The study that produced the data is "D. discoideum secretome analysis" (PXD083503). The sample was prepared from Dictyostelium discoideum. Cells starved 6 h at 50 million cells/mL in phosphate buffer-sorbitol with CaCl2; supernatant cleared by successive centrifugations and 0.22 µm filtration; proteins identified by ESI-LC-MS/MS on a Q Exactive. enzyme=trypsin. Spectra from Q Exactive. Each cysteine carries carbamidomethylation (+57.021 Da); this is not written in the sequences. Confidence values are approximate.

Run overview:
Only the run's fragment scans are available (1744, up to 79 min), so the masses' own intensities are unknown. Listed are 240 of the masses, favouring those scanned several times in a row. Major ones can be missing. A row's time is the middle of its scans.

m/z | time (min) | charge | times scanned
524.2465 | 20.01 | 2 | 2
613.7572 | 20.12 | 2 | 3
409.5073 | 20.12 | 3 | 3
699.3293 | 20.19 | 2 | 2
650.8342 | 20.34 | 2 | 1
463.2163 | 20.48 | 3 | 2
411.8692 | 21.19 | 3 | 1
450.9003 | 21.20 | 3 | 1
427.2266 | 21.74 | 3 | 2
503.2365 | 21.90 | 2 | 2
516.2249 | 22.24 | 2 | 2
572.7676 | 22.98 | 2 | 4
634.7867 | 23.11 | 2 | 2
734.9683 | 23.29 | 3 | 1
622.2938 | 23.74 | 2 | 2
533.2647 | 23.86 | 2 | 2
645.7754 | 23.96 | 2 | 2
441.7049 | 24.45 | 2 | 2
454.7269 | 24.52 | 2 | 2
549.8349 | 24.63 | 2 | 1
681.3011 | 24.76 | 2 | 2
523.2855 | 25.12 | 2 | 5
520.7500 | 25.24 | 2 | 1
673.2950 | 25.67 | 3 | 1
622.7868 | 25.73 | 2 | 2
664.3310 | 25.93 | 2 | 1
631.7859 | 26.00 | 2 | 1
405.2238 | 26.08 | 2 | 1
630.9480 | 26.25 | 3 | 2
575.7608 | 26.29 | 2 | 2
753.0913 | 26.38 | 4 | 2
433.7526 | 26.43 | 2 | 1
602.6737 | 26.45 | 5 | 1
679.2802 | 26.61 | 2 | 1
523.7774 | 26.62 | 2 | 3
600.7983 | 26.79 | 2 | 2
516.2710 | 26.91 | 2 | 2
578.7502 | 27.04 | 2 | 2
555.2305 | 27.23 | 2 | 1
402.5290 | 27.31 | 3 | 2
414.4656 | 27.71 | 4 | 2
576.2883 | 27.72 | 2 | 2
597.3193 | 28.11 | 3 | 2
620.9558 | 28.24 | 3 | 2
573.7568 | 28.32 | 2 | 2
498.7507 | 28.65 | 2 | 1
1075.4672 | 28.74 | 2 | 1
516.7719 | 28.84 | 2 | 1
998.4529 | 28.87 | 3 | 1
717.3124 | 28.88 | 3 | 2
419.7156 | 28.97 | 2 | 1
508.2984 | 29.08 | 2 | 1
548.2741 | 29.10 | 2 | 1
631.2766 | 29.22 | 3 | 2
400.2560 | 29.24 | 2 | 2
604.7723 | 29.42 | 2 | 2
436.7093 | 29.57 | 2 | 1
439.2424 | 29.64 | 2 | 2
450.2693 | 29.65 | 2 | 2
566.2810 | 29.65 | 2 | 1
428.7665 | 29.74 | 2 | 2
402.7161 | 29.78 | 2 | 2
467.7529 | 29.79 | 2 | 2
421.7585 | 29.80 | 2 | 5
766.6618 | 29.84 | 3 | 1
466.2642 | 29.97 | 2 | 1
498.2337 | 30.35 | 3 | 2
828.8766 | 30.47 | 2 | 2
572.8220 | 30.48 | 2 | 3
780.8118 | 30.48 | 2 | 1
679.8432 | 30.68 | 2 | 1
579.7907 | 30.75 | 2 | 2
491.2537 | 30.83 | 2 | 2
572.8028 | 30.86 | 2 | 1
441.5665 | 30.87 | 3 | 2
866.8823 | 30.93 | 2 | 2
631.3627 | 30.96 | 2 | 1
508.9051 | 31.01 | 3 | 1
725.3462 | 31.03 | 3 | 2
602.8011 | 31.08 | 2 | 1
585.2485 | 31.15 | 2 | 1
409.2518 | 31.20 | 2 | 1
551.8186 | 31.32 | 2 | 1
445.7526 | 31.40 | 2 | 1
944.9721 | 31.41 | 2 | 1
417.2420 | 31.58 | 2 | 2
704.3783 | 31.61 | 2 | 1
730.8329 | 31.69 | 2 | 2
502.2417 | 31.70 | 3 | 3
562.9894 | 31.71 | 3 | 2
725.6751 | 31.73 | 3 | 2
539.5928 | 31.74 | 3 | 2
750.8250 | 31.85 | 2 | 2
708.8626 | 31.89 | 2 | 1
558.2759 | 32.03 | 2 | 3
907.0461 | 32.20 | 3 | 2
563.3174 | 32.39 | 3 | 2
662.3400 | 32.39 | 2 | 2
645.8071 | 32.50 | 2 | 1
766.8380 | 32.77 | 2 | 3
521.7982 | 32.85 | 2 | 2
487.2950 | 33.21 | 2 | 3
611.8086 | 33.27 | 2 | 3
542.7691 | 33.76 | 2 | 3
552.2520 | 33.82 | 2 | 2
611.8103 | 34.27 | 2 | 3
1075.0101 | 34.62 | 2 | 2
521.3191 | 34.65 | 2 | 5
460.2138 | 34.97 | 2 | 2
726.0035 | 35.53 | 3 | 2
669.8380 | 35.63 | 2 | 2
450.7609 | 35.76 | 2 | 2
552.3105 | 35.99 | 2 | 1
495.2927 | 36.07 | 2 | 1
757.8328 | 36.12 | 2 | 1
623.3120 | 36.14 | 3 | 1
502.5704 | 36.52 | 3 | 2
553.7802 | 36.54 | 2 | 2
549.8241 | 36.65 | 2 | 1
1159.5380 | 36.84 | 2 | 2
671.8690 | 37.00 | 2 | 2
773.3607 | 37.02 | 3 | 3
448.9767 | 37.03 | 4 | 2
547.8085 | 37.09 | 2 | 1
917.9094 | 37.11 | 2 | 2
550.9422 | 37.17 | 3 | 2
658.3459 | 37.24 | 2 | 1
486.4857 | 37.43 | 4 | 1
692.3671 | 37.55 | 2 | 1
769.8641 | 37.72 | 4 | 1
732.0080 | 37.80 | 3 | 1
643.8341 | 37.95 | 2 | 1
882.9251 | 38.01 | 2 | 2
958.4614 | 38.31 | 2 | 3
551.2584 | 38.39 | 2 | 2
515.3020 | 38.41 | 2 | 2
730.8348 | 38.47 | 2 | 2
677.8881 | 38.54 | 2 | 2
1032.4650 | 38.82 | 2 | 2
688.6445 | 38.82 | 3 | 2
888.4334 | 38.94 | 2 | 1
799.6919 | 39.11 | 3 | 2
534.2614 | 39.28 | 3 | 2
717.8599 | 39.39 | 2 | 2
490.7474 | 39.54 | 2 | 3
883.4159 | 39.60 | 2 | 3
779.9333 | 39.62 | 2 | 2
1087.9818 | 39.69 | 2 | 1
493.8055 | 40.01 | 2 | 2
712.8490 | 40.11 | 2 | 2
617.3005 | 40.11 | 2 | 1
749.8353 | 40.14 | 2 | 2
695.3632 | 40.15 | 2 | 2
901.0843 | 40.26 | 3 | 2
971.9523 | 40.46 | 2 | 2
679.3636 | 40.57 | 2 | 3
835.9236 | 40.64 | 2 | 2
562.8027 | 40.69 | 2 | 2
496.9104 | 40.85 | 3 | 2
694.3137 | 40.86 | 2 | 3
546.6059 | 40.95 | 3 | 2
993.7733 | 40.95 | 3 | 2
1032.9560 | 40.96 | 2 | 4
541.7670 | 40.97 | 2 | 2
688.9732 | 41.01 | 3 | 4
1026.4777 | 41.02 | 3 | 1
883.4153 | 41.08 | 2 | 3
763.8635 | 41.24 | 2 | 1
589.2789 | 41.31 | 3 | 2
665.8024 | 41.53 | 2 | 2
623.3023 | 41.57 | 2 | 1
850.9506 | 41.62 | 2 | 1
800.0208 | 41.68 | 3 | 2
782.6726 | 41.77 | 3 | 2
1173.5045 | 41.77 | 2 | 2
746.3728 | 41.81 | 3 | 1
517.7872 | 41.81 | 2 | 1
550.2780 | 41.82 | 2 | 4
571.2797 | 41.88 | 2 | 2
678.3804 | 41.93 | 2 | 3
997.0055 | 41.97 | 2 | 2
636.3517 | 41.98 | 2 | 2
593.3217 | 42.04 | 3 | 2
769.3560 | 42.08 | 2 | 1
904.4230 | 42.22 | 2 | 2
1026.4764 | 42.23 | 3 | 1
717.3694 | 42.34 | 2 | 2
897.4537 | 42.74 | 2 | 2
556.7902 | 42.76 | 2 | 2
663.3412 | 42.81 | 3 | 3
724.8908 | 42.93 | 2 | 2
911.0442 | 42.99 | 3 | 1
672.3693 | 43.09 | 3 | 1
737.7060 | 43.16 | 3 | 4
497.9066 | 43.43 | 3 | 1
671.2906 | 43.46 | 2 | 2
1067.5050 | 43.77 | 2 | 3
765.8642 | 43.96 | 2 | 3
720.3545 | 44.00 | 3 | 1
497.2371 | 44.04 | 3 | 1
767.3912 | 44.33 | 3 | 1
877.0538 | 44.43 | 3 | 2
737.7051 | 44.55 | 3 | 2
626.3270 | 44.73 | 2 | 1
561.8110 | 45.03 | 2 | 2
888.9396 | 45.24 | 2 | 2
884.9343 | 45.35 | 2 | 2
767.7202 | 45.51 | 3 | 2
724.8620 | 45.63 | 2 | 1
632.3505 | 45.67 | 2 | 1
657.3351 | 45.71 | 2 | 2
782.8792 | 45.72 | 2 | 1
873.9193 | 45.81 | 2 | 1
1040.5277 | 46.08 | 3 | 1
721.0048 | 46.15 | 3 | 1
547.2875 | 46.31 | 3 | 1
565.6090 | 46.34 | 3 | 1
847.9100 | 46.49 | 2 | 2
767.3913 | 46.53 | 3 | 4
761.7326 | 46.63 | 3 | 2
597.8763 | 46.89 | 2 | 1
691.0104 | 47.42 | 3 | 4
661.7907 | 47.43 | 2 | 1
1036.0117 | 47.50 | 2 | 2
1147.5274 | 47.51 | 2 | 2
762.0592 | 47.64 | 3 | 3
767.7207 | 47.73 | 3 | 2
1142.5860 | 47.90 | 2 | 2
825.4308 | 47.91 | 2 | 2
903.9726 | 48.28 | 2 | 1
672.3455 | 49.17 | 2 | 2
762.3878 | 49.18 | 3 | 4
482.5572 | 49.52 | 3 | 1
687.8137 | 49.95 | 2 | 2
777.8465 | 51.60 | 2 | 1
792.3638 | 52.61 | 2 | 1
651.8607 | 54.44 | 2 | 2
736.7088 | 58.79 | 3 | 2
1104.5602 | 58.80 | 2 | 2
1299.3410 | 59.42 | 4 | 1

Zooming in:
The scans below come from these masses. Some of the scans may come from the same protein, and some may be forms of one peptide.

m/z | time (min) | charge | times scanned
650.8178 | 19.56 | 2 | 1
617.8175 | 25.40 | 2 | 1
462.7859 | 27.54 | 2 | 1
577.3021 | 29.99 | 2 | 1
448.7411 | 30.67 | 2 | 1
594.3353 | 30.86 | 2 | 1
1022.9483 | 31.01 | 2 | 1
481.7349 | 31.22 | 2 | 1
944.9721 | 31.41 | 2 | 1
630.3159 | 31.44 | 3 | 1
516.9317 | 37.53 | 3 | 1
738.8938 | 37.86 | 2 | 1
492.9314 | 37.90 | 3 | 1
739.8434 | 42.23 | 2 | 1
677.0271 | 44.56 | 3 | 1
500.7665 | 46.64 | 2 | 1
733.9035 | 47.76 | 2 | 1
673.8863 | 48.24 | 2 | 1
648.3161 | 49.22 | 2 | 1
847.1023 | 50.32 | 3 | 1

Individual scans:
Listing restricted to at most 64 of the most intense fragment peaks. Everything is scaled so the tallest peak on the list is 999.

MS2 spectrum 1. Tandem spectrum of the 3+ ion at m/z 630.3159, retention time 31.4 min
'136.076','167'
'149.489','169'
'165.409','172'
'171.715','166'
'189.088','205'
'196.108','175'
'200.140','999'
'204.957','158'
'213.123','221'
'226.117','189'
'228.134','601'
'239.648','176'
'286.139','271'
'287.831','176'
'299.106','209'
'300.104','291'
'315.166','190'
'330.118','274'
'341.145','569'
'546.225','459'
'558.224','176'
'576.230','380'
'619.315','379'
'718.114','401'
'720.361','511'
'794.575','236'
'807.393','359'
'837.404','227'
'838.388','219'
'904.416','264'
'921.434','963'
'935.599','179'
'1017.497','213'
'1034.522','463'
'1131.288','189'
Fragment matches:
  619.315 y6
  720.361 y7 +T
  807.393 y8 +S
  921.434 y9 +N
  1034.522 y10 +L
  228.134 b2 +NI
  315.166 b3 +S
  904.416 y9-NH3
  1017.497 y10-NH3
  837.404 b9-H2O
  838.388 b9-NH3
  200.140 a2
  189.088 int(ST)
  226.117 int(PGA)
  341.145 int(PGAD)
Call: NISPGADTVLNSTTNTGAR
Confidence: 0.90

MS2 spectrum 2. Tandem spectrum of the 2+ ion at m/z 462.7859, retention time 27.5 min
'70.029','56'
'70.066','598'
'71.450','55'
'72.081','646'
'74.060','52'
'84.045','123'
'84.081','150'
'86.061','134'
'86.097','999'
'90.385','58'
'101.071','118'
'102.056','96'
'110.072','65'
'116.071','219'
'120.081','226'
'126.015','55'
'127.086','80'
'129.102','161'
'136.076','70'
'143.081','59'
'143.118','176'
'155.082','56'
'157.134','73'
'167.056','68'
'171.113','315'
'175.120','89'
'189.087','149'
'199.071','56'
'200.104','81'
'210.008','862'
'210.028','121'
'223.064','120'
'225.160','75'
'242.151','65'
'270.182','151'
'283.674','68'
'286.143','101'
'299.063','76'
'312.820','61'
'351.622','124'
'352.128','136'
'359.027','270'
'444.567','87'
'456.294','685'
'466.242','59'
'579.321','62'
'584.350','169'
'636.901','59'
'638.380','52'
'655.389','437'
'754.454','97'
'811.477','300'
Fragment matches:
  175.120 y1 +R
  456.294 y4 +PIA
  584.350 y5 +Q
  655.389 y6 +A
  754.454 y7 +V
  811.477 y8 +G
  171.113 b2 +IG
  270.182 b3 +V
  143.118 a2
  200.104 int(AQ)
  70.066 immonium P
  72.081 immonium V
  84.045 immonium Q-NH3
  86.097 immonium L/I
  101.071 immonium Q
Call: IGVAQPIAR
Confidence: 0.99

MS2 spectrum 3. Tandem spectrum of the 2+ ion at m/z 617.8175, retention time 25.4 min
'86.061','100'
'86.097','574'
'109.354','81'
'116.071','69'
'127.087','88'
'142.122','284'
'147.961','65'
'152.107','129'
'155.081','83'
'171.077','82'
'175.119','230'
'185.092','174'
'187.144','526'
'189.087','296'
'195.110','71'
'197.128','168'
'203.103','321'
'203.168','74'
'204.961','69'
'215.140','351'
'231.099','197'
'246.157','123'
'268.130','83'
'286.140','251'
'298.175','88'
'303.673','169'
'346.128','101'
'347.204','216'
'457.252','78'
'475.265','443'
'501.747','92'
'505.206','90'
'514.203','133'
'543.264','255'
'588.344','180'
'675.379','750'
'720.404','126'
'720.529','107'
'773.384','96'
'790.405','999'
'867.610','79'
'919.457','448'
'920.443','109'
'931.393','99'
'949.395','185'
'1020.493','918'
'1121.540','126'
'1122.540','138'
Fragment matches:
  175.119 y1 +R
  246.157 y2 +A
  347.204 y3 +T
  475.265 y4 +Q
  588.344 y5 +I
  675.379 y6 +S
  790.405 y7 +D
  919.457 y8 +E
  1020.493 y9 +T
  1121.540 y10 +T
  215.140 b2 +LT
  457.252 y4-H2O
  773.384 y7-NH3
  501.747 y9-H2O++
  197.128 b2-H2O
  298.175 b3-H2O
  187.144 a2
  185.092 int(TT-H2O)
  203.103 int(TT)
  231.099 int(TE)
  86.097 immonium L/I
  1122.540 y10 isotope
Call: LTTEDSIQTAR
Confidence: 0.99

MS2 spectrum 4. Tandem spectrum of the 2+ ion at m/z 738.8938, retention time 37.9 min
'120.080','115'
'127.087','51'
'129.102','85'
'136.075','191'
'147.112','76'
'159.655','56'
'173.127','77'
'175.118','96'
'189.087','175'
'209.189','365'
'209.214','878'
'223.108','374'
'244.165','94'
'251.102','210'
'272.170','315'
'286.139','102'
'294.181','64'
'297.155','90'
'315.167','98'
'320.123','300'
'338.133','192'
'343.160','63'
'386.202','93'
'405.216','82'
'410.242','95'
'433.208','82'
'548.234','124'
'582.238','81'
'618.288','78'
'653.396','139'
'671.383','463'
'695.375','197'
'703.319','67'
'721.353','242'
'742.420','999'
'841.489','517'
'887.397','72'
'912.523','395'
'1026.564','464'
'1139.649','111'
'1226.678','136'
Fragment matches:
  175.118 y1 +R
  272.170 y2 +P
  671.383 y6
  742.420 y7 +A
  841.489 y8 +V
  912.523 y9 +A
  1026.564 y10 +N
  1139.649 y11 +L
  1226.678 y12 +S
  695.375 y13++ +Y
  251.102 b2 +SY
  338.133 b3 +S
  320.123 b3-H2O
  433.208 b4-H2O
  548.234 b5-NH3
  618.288 b6-H2O
  223.108 a2
  297.155 int(SLN-H2O)
  315.167 int(SLN)
  386.202 int(SLNA)
  136.075 immonium Y
Call: SYSLNAVAGQTIPR
Confidence: 0.99

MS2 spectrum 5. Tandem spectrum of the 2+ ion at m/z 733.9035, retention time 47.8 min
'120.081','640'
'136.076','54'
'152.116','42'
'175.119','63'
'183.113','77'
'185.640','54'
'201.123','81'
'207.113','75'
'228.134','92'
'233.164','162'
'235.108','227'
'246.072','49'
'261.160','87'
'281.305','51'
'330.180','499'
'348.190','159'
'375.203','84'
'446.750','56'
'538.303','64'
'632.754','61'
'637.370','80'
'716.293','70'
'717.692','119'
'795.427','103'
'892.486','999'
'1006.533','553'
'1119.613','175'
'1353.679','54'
Fragment matches:
  175.119 y1 +R
  538.303 y4 +SYI
  637.370 y5 +V
  795.427 y7 +SA
  892.486 y8 +P
  446.750 y8++
  1006.533 y9 +N
  1119.613 y10 +I
  201.123 b2 +IS
  348.190 b3 +F
  183.113 b2-H2O
  330.180 b3-H2O
  207.113 int(SF-CO)
  228.134 int(IN)
  233.164 int(FI-CO)
  235.108 int(SF)
  261.160 int(FI)
  375.203 int(FIN)
  120.081 immonium F
  136.076 immonium Y
Call: ISFINPSAVSYIR
Confidence: 0.99

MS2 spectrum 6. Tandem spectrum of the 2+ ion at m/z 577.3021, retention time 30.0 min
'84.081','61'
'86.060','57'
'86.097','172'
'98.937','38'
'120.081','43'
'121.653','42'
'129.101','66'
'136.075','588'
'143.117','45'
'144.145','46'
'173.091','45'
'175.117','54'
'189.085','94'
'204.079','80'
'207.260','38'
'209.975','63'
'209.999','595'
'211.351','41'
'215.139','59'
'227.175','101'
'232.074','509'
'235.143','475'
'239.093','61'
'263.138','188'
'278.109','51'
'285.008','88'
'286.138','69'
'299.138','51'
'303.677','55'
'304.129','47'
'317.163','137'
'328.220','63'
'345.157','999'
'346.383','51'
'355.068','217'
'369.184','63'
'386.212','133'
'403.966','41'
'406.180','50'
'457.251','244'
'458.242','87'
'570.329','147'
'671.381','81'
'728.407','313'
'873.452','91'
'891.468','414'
Fragment matches:
  175.117 y1 +R
  386.212 y3 +PN
  457.251 y4 +A
  570.329 y5 +I
  671.381 y6 +T
  728.407 y7 +G
  891.468 y8 +Y
  263.138 b2 +VY
  369.184 y3-NH3
  873.452 y8-H2O
  235.143 a2
  215.139 int(TI)
  86.097 immonium L/I
  136.075 immonium Y
Call: VYYGTIAPNR
Confidence: 0.99

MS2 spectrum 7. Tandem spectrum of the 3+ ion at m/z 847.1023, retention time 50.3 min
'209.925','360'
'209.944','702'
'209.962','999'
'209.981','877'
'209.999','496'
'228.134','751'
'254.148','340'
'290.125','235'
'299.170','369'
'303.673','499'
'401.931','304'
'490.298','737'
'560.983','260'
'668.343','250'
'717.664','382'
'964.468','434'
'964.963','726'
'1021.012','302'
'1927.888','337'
Fragment matches:
  490.298 y4
  964.468 y17++
  1021.012 y18++ +L
  228.134 b2 +VQ
  299.170 b3 +A
  964.963 y17++ isotope
Call: VQASILPDDESDIHSDILTPFVK
Confidence: 0.60

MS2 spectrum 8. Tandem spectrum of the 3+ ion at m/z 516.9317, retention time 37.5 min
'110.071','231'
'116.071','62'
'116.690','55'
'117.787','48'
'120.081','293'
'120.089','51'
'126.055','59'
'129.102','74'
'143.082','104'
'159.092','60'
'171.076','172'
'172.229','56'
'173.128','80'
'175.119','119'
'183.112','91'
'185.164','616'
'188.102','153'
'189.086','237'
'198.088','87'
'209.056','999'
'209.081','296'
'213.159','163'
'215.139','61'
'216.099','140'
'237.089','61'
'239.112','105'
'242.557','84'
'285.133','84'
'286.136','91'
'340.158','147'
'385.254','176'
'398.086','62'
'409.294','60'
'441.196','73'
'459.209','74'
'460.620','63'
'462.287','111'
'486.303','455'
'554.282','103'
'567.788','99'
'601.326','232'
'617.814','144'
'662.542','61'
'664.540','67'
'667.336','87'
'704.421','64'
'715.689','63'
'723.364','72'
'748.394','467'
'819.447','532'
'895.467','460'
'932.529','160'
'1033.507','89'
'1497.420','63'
Fragment matches:
  175.119 y1 +R
  385.254 y3 +PI
  486.303 y4 +T
  601.326 y5 +D
  748.394 y6 +F
  895.467 y7 +F
  617.814 y10++ +TTH
  667.336 y11++ +V
  216.099 b2 +NT
  198.088 b2-H2O
  188.102 a2
  340.158 int(TTH)
  110.071 immonium H
  120.081 immonium F
Call: NTVTTHFFDTPIR
Confidence: 0.99

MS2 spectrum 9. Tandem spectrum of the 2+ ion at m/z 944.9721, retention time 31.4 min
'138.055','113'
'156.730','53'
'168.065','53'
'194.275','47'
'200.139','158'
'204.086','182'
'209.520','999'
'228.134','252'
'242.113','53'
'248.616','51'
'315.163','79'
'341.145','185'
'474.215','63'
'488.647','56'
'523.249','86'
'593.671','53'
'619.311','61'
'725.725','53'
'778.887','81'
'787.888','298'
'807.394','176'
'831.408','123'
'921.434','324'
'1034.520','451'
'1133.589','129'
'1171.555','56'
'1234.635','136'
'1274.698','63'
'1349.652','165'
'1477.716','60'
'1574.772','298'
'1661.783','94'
The same neutral mass as scan 1, in a different charge state and at about the same time. The peaks in common include scan 1's b2, b3, y6, y8, y9 and y10.
Fragment matches:
  619.311 y6
  807.394 y8 +ST
  921.434 y9 +N
  1034.520 y10 +L
  1133.589 y11 +V
  1234.635 y12 +T
  1349.652 y13 +D
  1477.716 y15 +GA
  1574.772 y16 +P
  787.888 y16++
  831.408 y17++ +S
  228.134 b2 +NI
  315.163 b3 +S
  778.887 y16-H2O++
  523.249 b6-NH3
  200.139 a2
  242.113 int(SPG)
  341.145 int(PGAD)
Call: NISPGADTVLNSTTNTGAR
Confidence: 0.99

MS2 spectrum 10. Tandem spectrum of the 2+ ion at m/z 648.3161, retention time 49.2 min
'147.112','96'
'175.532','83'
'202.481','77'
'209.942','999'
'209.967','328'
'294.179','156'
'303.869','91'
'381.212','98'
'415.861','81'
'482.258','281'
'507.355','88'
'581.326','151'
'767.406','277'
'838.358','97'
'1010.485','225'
Fragment matches:
  147.112 y1 +K
  294.179 y2 +F
  381.212 y3 +S
  482.258 y4 +T
  581.326 y5 +V
  767.406 y6 +W
  1010.485 y8 +DQ
Call: GDLDQWVTSFK
Confidence: 0.99

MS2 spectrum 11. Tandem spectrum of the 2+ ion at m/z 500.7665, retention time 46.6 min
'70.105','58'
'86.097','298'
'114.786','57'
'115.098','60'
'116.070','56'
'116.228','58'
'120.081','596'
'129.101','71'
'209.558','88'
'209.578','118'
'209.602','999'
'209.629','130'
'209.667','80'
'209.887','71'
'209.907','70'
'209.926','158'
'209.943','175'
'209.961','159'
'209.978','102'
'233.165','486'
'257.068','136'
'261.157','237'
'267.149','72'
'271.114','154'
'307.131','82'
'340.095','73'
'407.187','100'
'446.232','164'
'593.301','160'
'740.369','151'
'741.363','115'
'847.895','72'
Fragment matches:
  446.232 y4
  593.301 y5 +F
  261.157 b2 +FL
  740.369 b6
  129.101 y1-H2O
  233.165 a2
  86.097 immonium L/I
  120.081 immonium F
Call: FLFFGQNK
Confidence: 0.98

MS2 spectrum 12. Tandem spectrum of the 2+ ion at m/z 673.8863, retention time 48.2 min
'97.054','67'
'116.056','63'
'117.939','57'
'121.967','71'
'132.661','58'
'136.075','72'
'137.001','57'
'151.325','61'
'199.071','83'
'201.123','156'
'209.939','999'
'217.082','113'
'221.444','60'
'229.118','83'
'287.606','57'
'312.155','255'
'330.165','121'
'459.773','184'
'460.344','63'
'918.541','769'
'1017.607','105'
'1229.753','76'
Fragment matches:
  918.541 y8
  459.773 y8++
  1017.607 y9 +V
  217.082 b2 +ES
  330.165 b3 +I
  199.071 b2-H2O
  312.155 b3-H2O
  201.123 int(SI)
  136.075 immonium Y
Call: ESIVPGVTYILR
Confidence: 0.90

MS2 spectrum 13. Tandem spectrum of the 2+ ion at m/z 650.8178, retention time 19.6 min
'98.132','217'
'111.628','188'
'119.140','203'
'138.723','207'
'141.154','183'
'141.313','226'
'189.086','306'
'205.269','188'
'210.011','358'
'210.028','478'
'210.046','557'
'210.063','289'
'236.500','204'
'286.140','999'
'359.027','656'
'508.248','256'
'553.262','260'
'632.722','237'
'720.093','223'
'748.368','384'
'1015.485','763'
Fragment matches: -
Call: no peptide assigned

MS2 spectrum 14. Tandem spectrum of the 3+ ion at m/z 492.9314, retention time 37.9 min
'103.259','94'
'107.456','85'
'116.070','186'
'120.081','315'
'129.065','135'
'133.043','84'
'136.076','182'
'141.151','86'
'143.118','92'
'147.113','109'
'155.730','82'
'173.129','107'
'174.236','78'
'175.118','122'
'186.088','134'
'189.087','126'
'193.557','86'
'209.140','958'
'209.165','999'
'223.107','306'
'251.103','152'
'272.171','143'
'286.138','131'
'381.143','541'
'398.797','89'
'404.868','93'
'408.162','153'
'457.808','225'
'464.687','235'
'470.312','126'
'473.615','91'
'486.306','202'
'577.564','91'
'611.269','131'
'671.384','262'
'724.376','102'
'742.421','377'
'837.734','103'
The same neutral mass as scan 4, at another charge and at about the same time. Shared peaks include that scan's b2, y1, y2, y6 and y7.
Fragment matches:
  175.118 y1 +R
  272.171 y2 +P
  486.306 y4 +TI
  671.384 y6 +GQ
  742.421 y7 +A
  251.103 b2 +SY
  223.107 a2
  136.076 immonium Y
Call: SYSLNAVAGQTIPR
Confidence: 0.90

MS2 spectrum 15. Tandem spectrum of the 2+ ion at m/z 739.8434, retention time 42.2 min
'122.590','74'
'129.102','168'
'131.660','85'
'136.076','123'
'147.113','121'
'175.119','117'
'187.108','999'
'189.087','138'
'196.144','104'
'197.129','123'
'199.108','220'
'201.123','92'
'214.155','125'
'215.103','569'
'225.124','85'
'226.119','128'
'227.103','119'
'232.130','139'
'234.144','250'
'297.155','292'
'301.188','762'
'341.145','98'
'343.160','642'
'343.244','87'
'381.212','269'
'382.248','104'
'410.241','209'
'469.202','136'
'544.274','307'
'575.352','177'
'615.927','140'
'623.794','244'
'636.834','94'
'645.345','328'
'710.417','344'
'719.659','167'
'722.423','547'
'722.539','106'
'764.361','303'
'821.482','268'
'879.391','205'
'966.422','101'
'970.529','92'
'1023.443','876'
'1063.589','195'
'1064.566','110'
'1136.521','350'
Fragment matches:
  147.113 y1 +K
  234.144 y2 +S
  381.212 y3 +F
  544.274 y4 +Y
  764.361 y6 +GY
  879.391 y7 +D
  966.422 y8 +S
  1023.443 y9 +G
  1136.521 y10 +I
  215.103 b2 +DV
  343.160 b3 +Q
  129.102 y1-H2O
  623.794 y11-H2O++
  187.108 a2
  136.076 immonium Y
Call: DVQIGSDGYYFSK
Confidence: 0.99

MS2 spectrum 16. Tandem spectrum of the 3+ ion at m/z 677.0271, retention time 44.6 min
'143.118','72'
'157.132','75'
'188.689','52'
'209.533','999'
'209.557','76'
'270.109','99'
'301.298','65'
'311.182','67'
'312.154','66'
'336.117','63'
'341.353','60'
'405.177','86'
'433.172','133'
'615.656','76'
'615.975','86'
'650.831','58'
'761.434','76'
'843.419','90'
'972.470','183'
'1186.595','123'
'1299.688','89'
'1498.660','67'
Fragment matches:
  843.419 y8
  972.470 y9 +E
  1186.595 y11 +TI
  1299.688 y12 +I
  157.132 a2
  270.109 int(PGD)
  336.117 int(GDY)
  433.172 int(PGDY)
Call: IAPGDYIITIESNHISSAK
Confidence: 0.60

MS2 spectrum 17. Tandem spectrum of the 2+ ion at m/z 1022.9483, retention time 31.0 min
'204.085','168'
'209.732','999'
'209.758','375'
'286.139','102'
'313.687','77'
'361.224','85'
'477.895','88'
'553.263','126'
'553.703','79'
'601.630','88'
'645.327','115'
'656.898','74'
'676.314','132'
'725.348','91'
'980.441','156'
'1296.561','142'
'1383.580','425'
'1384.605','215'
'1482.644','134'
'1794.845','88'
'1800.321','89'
Fragment matches:
  645.327 y5
  980.441 y8 +YGD
  1296.561 y11 +GCV
  1383.580 y12 +S
  1482.644 y13 +V
Call: GSTDTTVSGCVYGDNELNR
Confidence: 0.90

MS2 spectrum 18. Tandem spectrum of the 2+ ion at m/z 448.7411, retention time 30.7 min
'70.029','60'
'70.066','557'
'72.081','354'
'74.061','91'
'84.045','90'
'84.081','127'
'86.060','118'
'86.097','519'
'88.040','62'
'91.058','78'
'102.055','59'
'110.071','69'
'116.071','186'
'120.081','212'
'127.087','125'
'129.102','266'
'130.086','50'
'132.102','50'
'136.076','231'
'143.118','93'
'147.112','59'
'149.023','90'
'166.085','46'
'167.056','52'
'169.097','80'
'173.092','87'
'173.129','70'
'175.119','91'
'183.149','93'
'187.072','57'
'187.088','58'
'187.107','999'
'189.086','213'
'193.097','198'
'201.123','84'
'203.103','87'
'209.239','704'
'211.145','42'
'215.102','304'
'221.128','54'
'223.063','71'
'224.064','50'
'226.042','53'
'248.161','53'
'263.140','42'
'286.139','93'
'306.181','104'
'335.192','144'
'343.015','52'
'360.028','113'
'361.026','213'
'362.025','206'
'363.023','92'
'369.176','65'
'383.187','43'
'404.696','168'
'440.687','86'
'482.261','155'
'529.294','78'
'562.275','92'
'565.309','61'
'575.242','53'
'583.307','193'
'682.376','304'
Fragment matches:
  147.112 y1 +K
  248.161 y2 +T
  335.192 y3 +S
  482.261 y4 +F
  583.307 y5 +T
  682.376 y6 +V
  215.102 b2 +DV
  129.102 y1-H2O
  130.086 y1-NH3
  88.040 a1
  187.107 a2
  72.081 immonium V
  74.061 immonium T
  84.081 immonium K-NH3
  120.081 immonium F
Call: DVVTFSTK
Confidence: 0.95

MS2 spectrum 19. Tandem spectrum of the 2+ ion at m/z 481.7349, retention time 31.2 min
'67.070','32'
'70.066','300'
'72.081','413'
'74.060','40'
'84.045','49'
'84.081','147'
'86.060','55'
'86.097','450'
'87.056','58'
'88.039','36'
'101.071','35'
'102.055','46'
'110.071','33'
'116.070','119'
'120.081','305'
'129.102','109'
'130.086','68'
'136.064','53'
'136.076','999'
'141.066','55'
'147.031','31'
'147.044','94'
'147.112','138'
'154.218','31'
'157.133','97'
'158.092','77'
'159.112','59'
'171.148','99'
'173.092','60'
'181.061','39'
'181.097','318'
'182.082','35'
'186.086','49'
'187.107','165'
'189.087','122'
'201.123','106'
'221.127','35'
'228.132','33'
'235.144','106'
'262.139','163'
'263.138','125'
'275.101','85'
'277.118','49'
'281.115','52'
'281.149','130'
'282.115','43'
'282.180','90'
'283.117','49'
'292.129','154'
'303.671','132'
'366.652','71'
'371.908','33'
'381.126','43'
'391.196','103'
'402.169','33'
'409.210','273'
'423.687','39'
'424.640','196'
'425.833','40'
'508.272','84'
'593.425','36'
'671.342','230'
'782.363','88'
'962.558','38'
Fragment matches:
  147.112 y1 +K
  262.139 y2 +D
  409.210 y3 +F
  508.272 y4 +V
  671.342 y5 +Y
  292.129 b2 +YQ
  129.102 y1-H2O
  130.086 y1-NH3
  391.196 y3-H2O
  782.363 y6-NH3
  275.101 b2-NH3
  235.144 int(YV-CO)
  263.138 int(YV)
  72.081 immonium V
  84.045 immonium Q-NH3
  84.081 immonium K-NH3
  88.039 immonium D
  101.071 immonium Q
  120.081 immonium F
  136.076 immonium Y
Call: YQYVFDK
Confidence: 0.99

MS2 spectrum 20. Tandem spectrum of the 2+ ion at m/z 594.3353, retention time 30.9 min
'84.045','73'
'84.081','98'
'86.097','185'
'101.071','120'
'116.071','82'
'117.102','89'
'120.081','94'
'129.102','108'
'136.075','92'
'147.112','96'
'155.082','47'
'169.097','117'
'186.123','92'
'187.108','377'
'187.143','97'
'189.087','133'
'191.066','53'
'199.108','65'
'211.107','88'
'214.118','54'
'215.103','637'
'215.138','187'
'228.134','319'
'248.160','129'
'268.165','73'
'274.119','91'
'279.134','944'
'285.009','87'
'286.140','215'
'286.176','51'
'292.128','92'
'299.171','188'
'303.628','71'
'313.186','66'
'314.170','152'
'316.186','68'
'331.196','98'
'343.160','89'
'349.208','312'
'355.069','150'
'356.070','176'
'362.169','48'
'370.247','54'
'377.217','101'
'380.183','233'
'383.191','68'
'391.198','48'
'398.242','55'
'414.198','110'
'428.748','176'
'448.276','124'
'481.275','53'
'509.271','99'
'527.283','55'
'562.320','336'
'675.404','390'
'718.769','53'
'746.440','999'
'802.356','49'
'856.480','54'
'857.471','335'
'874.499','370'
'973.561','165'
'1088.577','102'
Fragment matches:
  147.112 y1 +K
  248.160 y2 +T
  349.208 y3 +T
  448.276 y4 +V
  562.320 y5 +N
  675.404 y6 +I
  746.440 y7 +A
  874.499 y8 +Q
  973.561 y9 +V
  215.103 b2 +VD
  314.170 b3 +V
  129.102 y1-H2O
  331.196 y3-H2O
  856.480 y8-H2O
  857.471 y8-NH3
  428.748 y8-H2O++
  187.108 a2
  286.176 a3
  186.123 int(NV-CO)
  214.118 int(NV)
  228.134 int(VQ)
  299.171 int(VQA)
  313.186 int(QAI)
  343.160 int(DVQ)
  398.242 int(AINV)
  414.198 int(DVQA)
  84.045 immonium Q-NH3
  84.081 immonium K-NH3
  86.097 immonium L/I
  101.071 immonium Q
Call: VDVQAINVTTK
Confidence: 0.99

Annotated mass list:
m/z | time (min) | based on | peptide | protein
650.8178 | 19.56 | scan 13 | unknown | -
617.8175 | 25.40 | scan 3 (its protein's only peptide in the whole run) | LTTEDSIQTAR | BP74 N-terminal domain-containing protein (Q54KP3) (rests on one peptide)
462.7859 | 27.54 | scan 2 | IGVAQPIAR | EGF-like domain-containing protein (Q55E77)
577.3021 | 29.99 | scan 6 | VYYGTIAPNR | EGF-like domain-containing protein (Q55E77)
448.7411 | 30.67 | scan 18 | DVVTFSTK | EGF-like domain-containing protein (Q55E77)
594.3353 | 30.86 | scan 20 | VDVQAINVTTK | DD7-1
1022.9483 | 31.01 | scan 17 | GSTDTTVSGCVYGDNELNR | EGF-like domain-containing protein (Q55E77)
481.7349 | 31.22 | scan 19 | YQYVFDK | EGF-like domain-containing protein (Q55E77)
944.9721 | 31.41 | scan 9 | NISPGADTVLNSTTNTGAR | DD7-1
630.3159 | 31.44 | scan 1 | NISPGADTVLNSTTNTGAR | DD7-1
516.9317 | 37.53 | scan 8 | NTVTTHFFDTPIR | DD7-1
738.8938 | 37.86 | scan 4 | SYSLNAVAGQTIPR | EGF-like domain-containing protein (Q55E77)
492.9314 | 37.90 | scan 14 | SYSLNAVAGQTIPR | EGF-like domain-containing protein (Q55E77)
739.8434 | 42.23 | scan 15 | DVQIGSDGYYFSK | EGF-like domain-containing protein (Q55E77)
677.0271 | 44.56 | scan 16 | IAPGDYIITIESNHISSAK (uncertain) | EGF-like domain-containing protein (Q55E77), if the peptide is right
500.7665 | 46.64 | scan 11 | FLFFGQNK | EGF-like domain-containing protein (Q55E77)
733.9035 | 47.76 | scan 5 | ISFINPSAVSYIR | EGF-like domain-containing protein (Q55E77)
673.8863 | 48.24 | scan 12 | ESIVPGVTYILR | EGF-like domain-containing protein (Q55E77)
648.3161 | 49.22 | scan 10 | GDLDQWVTSFK | DD7-1
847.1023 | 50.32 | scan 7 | VQASILPDDESDIHSDILTPFVK (uncertain) | EGF-like domain-containing protein (Q55E77), if the peptide is right

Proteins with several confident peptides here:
- Scans 1, 8, 9, 10 and 20: 4 peptides of Galactose-binding domain-containing protein (DD7-1, Q58A40). These scans cover residues 80-90, 116-128, 164-182 and 225-235 of its 262 residues.
- Scans 2, 4, 5, 6, 11, 12, 14, 15, 17, 18 and 19: 10 peptides of EGF-like domain-containing protein (DDB_G0270488, Q55E77). These scans cover residues 157-164, 426-434, 510-530, 965-972, 1246-1258, 1365-1377, 1581-1592, 1955-1973 and 2501-2510 of its 3534 residues. Scans 7 and 16 may belong here too.